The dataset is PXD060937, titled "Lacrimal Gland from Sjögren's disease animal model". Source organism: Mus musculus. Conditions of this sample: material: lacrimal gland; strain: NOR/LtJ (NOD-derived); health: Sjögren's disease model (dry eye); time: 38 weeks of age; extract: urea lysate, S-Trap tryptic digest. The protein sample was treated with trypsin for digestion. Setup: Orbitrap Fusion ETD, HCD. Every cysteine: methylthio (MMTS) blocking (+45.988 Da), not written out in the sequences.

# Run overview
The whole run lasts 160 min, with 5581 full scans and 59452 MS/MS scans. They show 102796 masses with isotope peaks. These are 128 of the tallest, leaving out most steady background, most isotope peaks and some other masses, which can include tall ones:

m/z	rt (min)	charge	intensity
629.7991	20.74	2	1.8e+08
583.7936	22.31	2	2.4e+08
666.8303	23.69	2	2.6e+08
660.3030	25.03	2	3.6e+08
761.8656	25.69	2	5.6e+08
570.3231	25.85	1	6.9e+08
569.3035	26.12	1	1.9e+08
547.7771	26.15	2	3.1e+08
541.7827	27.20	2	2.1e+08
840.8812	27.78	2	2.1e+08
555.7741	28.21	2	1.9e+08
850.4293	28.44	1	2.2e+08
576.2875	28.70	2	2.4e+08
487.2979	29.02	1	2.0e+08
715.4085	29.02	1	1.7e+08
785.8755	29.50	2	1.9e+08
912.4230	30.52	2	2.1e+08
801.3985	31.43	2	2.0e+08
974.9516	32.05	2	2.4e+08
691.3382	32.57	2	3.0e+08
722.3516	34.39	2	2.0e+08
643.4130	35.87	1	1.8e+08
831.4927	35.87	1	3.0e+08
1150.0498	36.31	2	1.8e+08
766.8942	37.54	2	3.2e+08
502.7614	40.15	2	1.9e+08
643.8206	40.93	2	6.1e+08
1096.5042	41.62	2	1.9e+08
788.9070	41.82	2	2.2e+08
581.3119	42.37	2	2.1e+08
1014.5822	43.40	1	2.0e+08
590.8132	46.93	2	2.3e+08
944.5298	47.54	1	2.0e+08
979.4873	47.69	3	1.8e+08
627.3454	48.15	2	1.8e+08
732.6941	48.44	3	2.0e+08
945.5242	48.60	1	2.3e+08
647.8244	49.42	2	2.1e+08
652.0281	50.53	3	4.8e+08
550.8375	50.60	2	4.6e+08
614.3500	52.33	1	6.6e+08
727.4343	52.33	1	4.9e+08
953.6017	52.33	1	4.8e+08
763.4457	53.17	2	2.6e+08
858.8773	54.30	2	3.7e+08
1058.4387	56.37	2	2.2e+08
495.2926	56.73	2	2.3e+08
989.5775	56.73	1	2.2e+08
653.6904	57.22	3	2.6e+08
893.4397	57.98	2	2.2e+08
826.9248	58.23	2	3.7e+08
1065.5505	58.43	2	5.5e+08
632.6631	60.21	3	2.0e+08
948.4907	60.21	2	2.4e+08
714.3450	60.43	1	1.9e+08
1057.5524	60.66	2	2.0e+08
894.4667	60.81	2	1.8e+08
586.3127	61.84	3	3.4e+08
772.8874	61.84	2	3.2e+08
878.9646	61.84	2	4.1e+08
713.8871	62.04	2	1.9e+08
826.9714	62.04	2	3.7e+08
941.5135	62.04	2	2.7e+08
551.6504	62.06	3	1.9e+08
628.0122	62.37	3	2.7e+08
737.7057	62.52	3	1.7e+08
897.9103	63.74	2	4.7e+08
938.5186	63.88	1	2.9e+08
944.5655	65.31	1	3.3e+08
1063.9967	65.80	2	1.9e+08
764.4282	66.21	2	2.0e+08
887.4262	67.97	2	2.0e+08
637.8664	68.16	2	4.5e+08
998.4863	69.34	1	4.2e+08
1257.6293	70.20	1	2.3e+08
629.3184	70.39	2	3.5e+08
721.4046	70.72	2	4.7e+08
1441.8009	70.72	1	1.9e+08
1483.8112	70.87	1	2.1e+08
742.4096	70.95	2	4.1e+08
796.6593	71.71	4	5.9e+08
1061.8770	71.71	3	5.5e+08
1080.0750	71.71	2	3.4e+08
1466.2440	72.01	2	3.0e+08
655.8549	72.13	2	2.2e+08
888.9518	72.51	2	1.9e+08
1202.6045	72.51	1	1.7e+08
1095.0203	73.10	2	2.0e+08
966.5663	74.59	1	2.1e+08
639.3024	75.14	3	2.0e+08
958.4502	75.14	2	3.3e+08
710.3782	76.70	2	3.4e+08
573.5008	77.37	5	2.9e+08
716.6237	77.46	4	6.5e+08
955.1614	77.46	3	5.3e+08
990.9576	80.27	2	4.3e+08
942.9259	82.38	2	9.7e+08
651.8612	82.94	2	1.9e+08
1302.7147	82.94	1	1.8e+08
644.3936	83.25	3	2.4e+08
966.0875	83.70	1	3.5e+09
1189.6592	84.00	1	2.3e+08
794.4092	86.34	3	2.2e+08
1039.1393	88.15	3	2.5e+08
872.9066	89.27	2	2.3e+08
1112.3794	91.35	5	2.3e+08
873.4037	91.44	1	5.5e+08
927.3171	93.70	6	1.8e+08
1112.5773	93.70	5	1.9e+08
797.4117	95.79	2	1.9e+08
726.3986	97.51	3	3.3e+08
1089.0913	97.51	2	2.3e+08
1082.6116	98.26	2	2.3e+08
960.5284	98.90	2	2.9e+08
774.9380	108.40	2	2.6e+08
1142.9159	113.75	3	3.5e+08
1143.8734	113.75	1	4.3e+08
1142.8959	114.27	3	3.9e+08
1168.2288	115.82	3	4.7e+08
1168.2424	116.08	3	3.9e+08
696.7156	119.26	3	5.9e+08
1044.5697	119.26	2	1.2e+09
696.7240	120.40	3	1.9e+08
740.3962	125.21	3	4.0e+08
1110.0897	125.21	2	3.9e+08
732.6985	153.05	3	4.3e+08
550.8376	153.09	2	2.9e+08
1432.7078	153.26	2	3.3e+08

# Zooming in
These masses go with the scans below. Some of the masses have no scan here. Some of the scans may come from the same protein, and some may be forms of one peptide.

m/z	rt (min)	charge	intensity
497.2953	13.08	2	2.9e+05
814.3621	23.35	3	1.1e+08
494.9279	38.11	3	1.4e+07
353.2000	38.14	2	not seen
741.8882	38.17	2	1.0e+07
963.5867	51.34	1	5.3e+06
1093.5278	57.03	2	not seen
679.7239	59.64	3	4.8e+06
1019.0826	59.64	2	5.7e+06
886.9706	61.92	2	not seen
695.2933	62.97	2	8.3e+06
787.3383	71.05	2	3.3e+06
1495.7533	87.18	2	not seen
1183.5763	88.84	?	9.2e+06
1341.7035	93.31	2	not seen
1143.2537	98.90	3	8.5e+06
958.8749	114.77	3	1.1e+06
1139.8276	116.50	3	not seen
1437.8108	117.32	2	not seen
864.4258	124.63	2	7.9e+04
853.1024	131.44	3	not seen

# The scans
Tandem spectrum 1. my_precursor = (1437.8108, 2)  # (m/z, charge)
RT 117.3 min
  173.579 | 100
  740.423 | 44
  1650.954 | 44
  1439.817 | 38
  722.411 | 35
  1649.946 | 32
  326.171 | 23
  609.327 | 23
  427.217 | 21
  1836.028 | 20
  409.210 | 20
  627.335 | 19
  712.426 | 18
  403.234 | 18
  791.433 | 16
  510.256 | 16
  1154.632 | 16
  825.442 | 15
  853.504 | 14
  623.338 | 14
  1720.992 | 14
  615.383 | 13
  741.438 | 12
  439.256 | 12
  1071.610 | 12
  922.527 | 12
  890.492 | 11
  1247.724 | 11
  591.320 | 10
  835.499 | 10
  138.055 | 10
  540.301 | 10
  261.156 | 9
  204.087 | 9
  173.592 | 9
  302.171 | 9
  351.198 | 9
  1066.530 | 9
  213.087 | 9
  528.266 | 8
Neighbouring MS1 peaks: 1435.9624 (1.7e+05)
Peptide call: LPDLTTVISVDAPLPGTLLLDDIVAAGGK 90%
From: Medium-chain acyl-CoA ligase ACSF2, mitochondrial (Acsf2, Q8VCW8)
Assignments: 261.156 is y3; 403.234 is y5; 615.383 is y7; 1071.610 is y11; 1439.817 is y15; 1649.946 is y17; 1720.992 is y18; 1836.028 is y19; 326.171 is b3; 439.256 is b4; 540.301 is b5; 740.423 is b7; 853.504 is b8; 1154.632 is b11; 623.338 is b6-H2O; 722.411 is b7-H2O; 835.499 is b8-H2O; 922.527 is b9-H2O; 712.426 is a7; 213.087 is PD internal; 302.171 is TTV internal; 427.217 is PDLT internal; 528.266 is PDLTT internal; 627.335 is PDLTTV internal; 1650.954 is y17 iso1

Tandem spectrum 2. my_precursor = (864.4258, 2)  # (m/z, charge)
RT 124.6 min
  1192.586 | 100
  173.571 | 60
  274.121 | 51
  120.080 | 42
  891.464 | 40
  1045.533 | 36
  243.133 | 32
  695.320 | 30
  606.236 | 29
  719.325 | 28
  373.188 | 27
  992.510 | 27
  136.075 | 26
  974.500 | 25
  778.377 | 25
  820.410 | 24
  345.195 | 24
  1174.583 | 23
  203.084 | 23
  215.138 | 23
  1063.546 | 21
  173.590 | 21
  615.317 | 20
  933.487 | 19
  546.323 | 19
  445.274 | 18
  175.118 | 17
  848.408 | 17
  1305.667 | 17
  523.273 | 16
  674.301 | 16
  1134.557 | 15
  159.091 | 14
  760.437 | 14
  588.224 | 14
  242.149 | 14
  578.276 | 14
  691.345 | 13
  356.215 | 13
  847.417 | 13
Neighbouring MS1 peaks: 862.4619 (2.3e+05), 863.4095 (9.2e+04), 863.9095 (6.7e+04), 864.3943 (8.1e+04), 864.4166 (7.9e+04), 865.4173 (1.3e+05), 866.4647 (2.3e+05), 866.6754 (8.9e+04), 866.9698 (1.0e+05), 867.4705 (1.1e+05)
Peptide call: unidentified

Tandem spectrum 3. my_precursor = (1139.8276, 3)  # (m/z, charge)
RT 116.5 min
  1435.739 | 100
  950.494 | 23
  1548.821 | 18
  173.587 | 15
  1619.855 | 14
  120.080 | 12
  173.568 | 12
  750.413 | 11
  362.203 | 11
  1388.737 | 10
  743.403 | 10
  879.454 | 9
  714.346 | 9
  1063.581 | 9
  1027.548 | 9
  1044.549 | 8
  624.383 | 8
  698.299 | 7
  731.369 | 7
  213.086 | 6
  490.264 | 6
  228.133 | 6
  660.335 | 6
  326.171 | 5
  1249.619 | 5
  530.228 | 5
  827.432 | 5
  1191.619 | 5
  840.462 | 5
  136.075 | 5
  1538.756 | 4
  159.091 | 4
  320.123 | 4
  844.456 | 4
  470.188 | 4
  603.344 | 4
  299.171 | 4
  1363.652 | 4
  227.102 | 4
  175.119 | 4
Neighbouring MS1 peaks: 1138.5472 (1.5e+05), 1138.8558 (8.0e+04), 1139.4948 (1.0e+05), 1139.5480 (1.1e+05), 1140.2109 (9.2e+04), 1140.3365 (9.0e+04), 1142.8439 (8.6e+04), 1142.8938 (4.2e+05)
Peptide call: GFSDEDNTWEPEENLDCPDLIAEFLQSQK at M+2 85%
From: Chromobox protein homolog 1 (Cbx1, P83917)
Assignments: 362.203 is y3; 490.264 is y4; 603.344 is y5; 750.413 is y6; 879.454 is y7; 950.494 is y8; 1063.581 is y9; 1388.737 is y12; 326.171 is PDL internal; 470.188 is PEEN internal; 698.299 is PEENLD internal; 120.080 is imm F; 159.091 is imm W

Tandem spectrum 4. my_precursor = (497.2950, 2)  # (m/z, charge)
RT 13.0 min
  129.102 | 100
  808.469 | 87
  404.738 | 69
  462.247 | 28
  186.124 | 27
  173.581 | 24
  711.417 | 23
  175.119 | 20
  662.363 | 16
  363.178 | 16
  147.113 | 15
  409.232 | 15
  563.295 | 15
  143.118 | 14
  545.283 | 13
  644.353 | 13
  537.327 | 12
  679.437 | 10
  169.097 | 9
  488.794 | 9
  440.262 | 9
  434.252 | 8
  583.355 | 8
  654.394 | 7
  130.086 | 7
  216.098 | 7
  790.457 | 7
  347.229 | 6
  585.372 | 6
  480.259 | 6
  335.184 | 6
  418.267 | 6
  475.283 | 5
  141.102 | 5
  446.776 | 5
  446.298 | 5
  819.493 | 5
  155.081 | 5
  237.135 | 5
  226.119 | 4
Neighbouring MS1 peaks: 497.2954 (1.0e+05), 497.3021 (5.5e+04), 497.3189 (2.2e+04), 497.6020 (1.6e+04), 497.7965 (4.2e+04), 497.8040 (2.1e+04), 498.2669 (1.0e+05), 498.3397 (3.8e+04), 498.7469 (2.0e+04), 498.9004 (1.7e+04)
Peptide call: GKPGAHVTVK 99%
From: Heterogeneous nuclear ribonucleoproteins A2/B1 (Hnrnpa2b1, O88569)
Assignments: 147.113 is y1; 347.229 is y3; 446.298 is y4; 583.355 is y5; 654.394 is y6; 711.417 is y7; 808.469 is y8; 404.738 is y8²⁺; 186.124 is b2; 129.102 is y1-H2O; 130.086 is y1-NH3; 790.457 is y8-H2O; 169.097 is b2-NH3; 155.081 is PG internal; 226.119 is PGA internal; 237.135 is HV internal; 363.178 is PGAH internal; 462.247 is PGAHV internal; 563.295 is PGAHVT internal

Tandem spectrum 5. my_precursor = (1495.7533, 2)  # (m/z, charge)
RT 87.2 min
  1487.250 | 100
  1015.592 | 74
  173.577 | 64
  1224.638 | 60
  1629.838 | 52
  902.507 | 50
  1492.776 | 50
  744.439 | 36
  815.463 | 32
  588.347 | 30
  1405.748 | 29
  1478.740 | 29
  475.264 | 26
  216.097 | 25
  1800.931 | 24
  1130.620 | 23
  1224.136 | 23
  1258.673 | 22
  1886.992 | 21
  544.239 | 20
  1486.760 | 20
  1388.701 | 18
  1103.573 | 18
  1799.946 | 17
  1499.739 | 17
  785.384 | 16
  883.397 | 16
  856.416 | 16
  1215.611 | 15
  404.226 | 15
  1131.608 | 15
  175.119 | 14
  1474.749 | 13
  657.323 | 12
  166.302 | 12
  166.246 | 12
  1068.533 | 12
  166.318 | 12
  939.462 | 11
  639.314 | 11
Peptide call: SQVNDLQATFSGIHSFQDLSAGVLAQTR 99%
From: Perilipin-3 (Plin3, Q9DBG5)
Assignments: 175.119 is y1; 404.226 is y3; 475.264 is y4; 588.347 is y5; 744.439 is y7; 902.507 is y9; 1015.592 is y10; 1130.620 is y11; 1258.673 is y12; 1405.748 is y13; 1492.776 is y14; 1629.838 is y15; 1799.946 is y17; 1886.992 is y18; 1103.573 is y21²⁺; 1224.136 is y23²⁺; 216.097 is b2; 544.239 is b5; 657.323 is b6; 785.384 is b7; 856.416 is b8; 639.314 is b6-H2O; 939.462 is b9-H2O; 1486.760 is p-H2O²⁺; 1487.250 is p-NH3²⁺; 1224.638 is y23²⁺ iso1

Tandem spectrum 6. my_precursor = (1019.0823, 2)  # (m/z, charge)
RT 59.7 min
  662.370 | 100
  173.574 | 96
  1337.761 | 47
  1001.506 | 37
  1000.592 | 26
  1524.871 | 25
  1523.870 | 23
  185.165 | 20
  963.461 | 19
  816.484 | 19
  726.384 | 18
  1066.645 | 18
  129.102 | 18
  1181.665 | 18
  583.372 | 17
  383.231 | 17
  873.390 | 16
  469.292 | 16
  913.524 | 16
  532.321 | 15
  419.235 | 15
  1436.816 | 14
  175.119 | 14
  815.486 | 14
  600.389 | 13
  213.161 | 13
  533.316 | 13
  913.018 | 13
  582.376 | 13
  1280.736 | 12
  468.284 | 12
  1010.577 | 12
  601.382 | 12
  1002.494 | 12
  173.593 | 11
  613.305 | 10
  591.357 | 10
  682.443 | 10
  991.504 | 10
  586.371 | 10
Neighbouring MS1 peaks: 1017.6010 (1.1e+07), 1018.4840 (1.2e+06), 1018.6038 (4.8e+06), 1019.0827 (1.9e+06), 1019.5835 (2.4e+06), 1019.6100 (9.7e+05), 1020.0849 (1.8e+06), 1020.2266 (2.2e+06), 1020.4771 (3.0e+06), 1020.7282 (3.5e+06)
Peptide call: VISTLSVGVDHLALDEIKK 90%
From: Glyoxylate reductase/hydroxypyruvate reductase (Grhpr, Q91Z53)
Assignments: 816.484 is y7; 1066.645 is y9; 1181.665 is y10; 1280.736 is y11; 1337.761 is y12; 1436.816 is y13; 1523.870 is y14; 913.018 is y17²⁺; 213.161 is b2; 129.102 is y1-H2O; 383.231 is b4-H2O; 185.165 is a2; 1010.577 is p-NH3²⁺; 913.524 is y17²⁺ iso1; 1524.871 is y14 iso1

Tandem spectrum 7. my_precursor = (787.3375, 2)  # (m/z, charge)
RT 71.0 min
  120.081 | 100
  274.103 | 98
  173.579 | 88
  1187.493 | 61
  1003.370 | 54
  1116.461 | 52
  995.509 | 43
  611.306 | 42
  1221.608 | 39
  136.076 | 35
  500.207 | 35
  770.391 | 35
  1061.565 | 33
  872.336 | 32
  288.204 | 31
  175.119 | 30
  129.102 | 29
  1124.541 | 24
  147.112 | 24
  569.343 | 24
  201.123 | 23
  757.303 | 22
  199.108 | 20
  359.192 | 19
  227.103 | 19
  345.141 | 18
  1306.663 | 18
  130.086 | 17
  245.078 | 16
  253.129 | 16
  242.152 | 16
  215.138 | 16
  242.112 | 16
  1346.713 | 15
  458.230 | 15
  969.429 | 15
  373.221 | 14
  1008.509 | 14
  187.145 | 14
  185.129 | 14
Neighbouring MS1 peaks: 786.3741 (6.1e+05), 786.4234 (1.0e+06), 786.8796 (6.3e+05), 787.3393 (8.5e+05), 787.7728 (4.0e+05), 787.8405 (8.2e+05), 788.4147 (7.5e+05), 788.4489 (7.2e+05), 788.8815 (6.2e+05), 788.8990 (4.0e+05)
Peptide call: TGDIALMDEQGFCK 99%
From: Medium-chain acyl-CoA ligase ACSF2, mitochondrial (Acsf2, Q8VCW8)
Assignments: 147.112 is y1; 500.207 is y4; 757.303 is y6; 872.336 is y7; 1003.370 is y8; 1116.461 is y9; 1187.493 is y10; 274.103 is b3; 458.230 is b5; 129.102 is y1-H2O; 130.086 is y1-NH3; 185.129 is IA internal; 245.078 is DE internal; 120.081 is imm F

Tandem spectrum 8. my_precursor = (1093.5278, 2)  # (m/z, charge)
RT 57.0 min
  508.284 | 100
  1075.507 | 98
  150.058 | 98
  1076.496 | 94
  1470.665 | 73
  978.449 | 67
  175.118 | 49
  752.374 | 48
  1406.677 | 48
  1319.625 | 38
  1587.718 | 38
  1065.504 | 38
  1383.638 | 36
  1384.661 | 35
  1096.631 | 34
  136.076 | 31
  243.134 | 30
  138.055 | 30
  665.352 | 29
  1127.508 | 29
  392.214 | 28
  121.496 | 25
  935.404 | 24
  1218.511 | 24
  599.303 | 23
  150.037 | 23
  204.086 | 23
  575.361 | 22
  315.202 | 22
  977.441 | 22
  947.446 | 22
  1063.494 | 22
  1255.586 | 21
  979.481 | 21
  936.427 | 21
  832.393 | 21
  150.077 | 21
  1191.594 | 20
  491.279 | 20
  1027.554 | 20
Peptide call: ELVSSTVSGAQEM(+15.99)VSSSVSSAK 90%
From: Perilipin-3 (Plin3, Q9DBG5)
Assignments: 392.214 is y4; 491.279 is y5; 665.352 is y7; 752.374 is y8; 1127.508 is y11; 1255.586 is y12; 1383.638 is y14; 1470.665 is y15; 243.134 is b2; 1406.677 is y15-CH4SO; 599.303 is b6-H2O

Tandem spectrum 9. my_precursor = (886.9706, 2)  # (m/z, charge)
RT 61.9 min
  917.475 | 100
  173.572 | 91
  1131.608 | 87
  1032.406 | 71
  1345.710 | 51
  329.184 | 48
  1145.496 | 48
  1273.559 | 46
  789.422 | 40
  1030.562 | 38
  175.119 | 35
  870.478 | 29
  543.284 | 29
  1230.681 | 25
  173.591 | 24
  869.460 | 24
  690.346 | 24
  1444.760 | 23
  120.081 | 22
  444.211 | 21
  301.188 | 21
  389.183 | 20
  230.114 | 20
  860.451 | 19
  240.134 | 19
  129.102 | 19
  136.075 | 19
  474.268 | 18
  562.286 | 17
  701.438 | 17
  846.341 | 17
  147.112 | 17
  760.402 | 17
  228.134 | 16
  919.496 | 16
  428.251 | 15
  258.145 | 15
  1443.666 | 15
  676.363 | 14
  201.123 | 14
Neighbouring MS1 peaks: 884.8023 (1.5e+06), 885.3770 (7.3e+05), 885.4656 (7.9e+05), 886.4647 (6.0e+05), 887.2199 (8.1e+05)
Peptide call: VTGAVDVTLGAVQNSVDK 99%
From: Perilipin-3 (Plin3, Q9DBG5)
Assignments: 147.112 is y1; 562.286 is y5; 690.346 is y6; 789.422 is y7; 860.451 is y8; 917.475 is y9; 1030.562 is y10; 1131.608 is y11; 1230.681 is y12; 1345.710 is y13; 1444.760 is y14; 201.123 is b2; 258.145 is b3; 329.184 is b4; 428.251 is b5; 543.284 is b6; 129.102 is y1-H2O; 240.134 is b3-H2O; 301.188 is a4; 228.134 is VQ internal; 230.114 is TGA internal

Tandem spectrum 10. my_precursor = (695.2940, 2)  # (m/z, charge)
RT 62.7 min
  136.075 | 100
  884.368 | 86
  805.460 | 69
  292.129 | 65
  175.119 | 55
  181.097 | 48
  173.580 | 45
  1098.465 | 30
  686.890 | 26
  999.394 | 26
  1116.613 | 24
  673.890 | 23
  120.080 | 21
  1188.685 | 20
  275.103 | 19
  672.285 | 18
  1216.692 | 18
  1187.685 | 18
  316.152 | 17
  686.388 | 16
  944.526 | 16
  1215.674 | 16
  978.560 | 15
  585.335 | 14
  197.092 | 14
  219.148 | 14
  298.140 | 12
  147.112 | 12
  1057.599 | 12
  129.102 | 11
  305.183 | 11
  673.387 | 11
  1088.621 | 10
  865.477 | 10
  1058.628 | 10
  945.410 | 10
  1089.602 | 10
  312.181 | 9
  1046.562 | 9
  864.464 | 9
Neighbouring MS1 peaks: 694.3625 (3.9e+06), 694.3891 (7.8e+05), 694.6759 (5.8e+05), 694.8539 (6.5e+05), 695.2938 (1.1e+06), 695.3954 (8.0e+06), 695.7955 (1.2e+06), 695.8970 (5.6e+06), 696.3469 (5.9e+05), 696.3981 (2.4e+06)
Peptide call: YQVDPDACFSAK 99%
From: Non-selective voltage-gated ion channel VDAC1 (Vdac1, Q60932)
Assignments: 147.112 is y1; 305.183 is y3; 672.285 is y6; 884.368 is y8; 999.394 is y9; 1098.465 is y10; 292.129 is b2; 129.102 is y1-H2O; 275.103 is b2-NH3; 120.080 is imm F; 136.075 is imm Y

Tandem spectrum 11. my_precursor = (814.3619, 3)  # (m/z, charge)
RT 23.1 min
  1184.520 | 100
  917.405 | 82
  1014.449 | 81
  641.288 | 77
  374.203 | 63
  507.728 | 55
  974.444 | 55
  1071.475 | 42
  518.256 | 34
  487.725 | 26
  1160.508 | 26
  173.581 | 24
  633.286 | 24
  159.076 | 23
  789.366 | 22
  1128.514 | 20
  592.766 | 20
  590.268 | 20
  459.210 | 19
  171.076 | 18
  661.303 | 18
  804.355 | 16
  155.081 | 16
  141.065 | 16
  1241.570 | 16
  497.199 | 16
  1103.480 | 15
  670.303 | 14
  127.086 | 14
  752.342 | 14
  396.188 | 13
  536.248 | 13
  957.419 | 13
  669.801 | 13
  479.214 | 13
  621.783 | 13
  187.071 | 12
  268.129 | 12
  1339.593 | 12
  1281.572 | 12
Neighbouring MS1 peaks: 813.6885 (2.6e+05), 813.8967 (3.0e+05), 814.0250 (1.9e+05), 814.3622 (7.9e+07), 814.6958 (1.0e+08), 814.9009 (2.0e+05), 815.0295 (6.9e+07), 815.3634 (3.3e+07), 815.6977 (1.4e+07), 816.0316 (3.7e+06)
Peptide call: NASVQDAATNSTAFNENDVPVCK 45%
From: Band 4.1-like protein 5 (Epb41l5, Q8BGS1), if the peptide is right
Assignments: 1281.572 is y11; 641.288 is y11²⁺; 1128.514 is y21²⁺; 1160.508 is b12

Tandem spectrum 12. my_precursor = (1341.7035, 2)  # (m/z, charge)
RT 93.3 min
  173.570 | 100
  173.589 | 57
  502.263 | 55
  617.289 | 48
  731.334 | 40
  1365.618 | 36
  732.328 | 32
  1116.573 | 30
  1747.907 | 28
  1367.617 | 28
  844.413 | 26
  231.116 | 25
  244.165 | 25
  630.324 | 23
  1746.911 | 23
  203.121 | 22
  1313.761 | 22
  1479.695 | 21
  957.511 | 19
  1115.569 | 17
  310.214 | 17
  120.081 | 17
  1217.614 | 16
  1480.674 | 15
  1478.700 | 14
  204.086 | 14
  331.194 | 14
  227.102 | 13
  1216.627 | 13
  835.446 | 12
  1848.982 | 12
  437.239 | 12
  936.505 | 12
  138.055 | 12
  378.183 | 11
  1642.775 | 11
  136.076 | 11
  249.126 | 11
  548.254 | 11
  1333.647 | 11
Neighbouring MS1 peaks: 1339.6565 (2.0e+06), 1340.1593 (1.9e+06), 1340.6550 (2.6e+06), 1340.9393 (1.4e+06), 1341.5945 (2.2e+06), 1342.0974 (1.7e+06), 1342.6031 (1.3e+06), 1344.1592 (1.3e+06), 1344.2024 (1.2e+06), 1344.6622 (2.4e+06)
Peptide call: GEPEPIVLTPGTYGLSNALLETPWK 30%; else LPPELGSGCPLRM(+15.99)VVQESQLTPLR 20%
From: Transport and Golgi organization 2 homolog (Tango2, P54797), if the peptide is right
Assignments (top candidate): 1746.911 is y16; 835.446 is b8; 936.505 is b9; 136.076 is imm Y; 1747.907 is y16 iso1

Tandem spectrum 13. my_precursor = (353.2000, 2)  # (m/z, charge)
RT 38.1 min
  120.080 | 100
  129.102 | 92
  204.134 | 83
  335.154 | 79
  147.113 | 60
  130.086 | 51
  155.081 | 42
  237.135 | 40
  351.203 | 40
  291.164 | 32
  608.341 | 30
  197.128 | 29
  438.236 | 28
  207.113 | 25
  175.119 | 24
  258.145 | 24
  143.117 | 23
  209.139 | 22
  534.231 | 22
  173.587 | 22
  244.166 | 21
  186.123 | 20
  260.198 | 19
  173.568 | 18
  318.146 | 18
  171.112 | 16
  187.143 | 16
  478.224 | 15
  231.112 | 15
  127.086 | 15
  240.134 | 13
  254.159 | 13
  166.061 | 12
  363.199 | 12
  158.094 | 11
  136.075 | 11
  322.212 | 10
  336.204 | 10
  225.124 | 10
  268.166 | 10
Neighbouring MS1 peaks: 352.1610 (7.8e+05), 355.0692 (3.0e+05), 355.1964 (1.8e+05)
Peptide call: PGLSFGK 95%
From: Isobutyryl-CoA dehydrogenase, mitochondrial (Acad8, Q9D7B6)
Assignments: 147.113 is y1; 204.134 is y2; 351.203 is y3; 438.236 is y4; 608.341 is y6; 155.081 is b2; 268.166 is b3; 129.102 is y1-H2O; 130.086 is y1-NH3; 186.123 is y2-H2O; 127.086 is a2; 240.134 is GLS-H2O internal; 258.145 is GLS internal; 120.080 is imm F

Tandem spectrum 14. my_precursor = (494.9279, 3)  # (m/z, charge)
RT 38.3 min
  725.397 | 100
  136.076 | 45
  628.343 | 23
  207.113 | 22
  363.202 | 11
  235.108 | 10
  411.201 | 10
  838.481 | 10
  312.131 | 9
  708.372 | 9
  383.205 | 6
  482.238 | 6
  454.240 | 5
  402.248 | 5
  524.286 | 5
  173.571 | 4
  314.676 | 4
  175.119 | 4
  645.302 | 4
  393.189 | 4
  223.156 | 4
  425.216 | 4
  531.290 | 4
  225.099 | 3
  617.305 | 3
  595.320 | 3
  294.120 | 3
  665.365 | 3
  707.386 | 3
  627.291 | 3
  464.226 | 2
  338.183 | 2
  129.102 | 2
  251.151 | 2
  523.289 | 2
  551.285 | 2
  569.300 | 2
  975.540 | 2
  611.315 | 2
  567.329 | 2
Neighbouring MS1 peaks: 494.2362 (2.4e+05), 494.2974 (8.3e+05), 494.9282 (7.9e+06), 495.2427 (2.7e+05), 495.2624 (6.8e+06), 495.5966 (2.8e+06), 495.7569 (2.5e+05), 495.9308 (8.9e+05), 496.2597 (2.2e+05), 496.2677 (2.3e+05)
Peptide call: YAVSSHIPPENIR 99%
From: Predicted gene 5938 (Gm5938, A2AEN9)
Assignments: 175.119 is y1; 402.248 is y3; 531.290 is y4; 628.343 is y5; 314.676 is y5²⁺; 725.397 is y6; 363.202 is y6²⁺; 838.481 is y7; 975.540 is y8; 235.108 is b2; 645.302 is b6; 611.315 is y5-NH3; 707.386 is y6-H2O; 708.372 is y6-NH3; 627.291 is b6-H2O; 207.113 is a2; 617.305 is a6; 223.156 is HI-CO internal; 225.099 is SH internal; 251.151 is HI internal; 294.120 is SSH-H2O internal; 312.131 is SSH internal; 338.183 is SHI internal; 411.201 is VSSH internal; 425.216 is SSHI internal; 551.285 is PPENI internal; 136.076 is imm Y

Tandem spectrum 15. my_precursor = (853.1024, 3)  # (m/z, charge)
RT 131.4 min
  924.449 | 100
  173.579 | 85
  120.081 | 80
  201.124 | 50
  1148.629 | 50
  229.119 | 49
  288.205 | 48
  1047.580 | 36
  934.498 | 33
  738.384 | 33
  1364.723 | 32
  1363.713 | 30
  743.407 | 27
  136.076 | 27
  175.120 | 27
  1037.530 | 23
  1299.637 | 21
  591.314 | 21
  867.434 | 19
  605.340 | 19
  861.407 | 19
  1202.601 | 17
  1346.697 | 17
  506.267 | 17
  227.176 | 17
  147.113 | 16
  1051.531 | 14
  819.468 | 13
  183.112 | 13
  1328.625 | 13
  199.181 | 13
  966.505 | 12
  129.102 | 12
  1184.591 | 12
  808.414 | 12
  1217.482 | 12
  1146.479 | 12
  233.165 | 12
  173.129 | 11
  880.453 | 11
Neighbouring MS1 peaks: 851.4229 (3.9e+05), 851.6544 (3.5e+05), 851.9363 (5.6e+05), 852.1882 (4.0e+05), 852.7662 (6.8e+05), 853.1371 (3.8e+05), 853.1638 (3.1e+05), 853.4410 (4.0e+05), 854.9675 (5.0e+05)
Peptide call: GLPYAATIEDILDFLGEFSTDIR at M+1 90%
From: Epithelial splicing regulatory protein 1 (Esrp1, Q3US41)
Assignments: 175.120 is y1; 288.205 is y2; 591.314 is y5; 738.384 is y6; 867.434 is y7; 924.449 is y8; 1037.530 is y9; 1184.591 is y10; 1299.637 is y11; 120.081 is imm F; 136.076 is imm Y

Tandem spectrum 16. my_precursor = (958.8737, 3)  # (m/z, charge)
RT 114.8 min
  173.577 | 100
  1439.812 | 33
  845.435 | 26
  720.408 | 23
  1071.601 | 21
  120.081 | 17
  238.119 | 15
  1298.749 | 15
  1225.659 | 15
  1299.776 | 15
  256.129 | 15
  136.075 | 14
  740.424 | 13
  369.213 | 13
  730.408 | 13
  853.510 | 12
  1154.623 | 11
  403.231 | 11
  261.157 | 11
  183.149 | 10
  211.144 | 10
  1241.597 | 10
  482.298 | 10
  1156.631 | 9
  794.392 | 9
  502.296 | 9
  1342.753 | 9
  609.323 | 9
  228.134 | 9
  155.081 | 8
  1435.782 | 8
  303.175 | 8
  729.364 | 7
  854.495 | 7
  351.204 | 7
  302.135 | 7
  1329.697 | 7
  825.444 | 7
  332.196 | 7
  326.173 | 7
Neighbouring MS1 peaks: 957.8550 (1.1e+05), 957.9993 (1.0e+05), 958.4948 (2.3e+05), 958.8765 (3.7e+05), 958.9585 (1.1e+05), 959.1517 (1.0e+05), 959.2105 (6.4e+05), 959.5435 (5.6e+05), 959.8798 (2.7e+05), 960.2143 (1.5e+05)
The same neutral mass as scan 1, at another charge, but 2 min earlier. Shared peaks include scan 1's b3, b7, b8, b11, y3, y5, y11 and y15.
Peptide call: LPDLTTVISVDAPLPGTLLLDDIVAAGGK 99%
From: Medium-chain acyl-CoA ligase ACSF2, mitochondrial (Acsf2, Q8VCW8)
Assignments: 261.157 is y3; 332.196 is y4; 403.231 is y5; 502.296 is y6; 730.408 is y8; 845.435 is y9; 1071.601 is y11; 1342.753 is y14; 1439.812 is y15; 720.408 is y15²⁺; 211.144 is b2; 326.173 is b3; 740.424 is b7; 853.510 is b8; 1154.623 is b11; 1225.659 is b12; 1435.782 is b14; 183.149 is a2; 155.081 is PG internal; 238.119 is PGT-H2O internal; 256.129 is PGT internal; 302.135 is SVD internal; 369.213 is LPGT internal; 482.298 is PGTLL internal

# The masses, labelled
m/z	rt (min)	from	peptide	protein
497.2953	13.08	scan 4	GKPGAHVTVK	Hnrnpa2b1
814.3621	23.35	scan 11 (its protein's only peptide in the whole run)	NASVQDAATNSTAFNENDVPVCK (only a guess)	Epb41l5, if the peptide is right (rests on one peptide)
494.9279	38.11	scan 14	YAVSSHIPPENIR	Predicted gene 5938 (A2AEN9)
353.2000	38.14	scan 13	PGLSFGK	Acad8
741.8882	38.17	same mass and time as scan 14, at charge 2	YAVSSHIPPENIR	Predicted gene 5938 (A2AEN9)
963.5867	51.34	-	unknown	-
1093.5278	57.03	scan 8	ELVSSTVSGAQEM(+15.99)VSSSVSSAK	Plin3
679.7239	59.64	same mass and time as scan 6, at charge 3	VISTLSVGVDHLALDEIKK	Grhpr
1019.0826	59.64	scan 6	VISTLSVGVDHLALDEIKK	Grhpr
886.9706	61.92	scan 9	VTGAVDVTLGAVQNSVDK	Plin3
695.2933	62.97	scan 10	YQVDPDACFSAK	Vdac1
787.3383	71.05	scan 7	TGDIALMDEQGFCK	Acsf2
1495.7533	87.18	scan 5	SQVNDLQATFSGIHSFQDLSAGVLAQTR	Plin3
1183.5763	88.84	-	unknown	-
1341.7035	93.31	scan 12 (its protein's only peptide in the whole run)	GEPEPIVLTPGTYGLSNALLETPWK (only a guess)	Tango2, if the peptide is right (rests on one peptide)
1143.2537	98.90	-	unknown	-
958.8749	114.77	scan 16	LPDLTTVISVDAPLPGTLLLDDIVAAGGK	Acsf2
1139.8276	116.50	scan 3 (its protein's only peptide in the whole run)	GFSDEDNTWEPEENLDCPDLIAEFLQSQK at M+2	Cbx1 (rests on one peptide)
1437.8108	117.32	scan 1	LPDLTTVISVDAPLPGTLLLDDIVAAGGK	Acsf2
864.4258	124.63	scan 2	unknown	-
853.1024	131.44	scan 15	GLPYAATIEDILDFLGEFSTDIR at M+1	Esrp1

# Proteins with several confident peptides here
- Scans 1, 7 and 16: 2 peptides of Medium-chain acyl-CoA ligase ACSF2, mitochondrial (Acsf2, Q8VCW8). These scans cover residues 210-238 and 491-504 of its 615 residues.
- Scans 5, 8 and 9: 3 peptides of Perilipin-3 (Plin3, Q9DBG5). These scans cover residues 123-144, 151-168 and 368-395 of its 437 residues.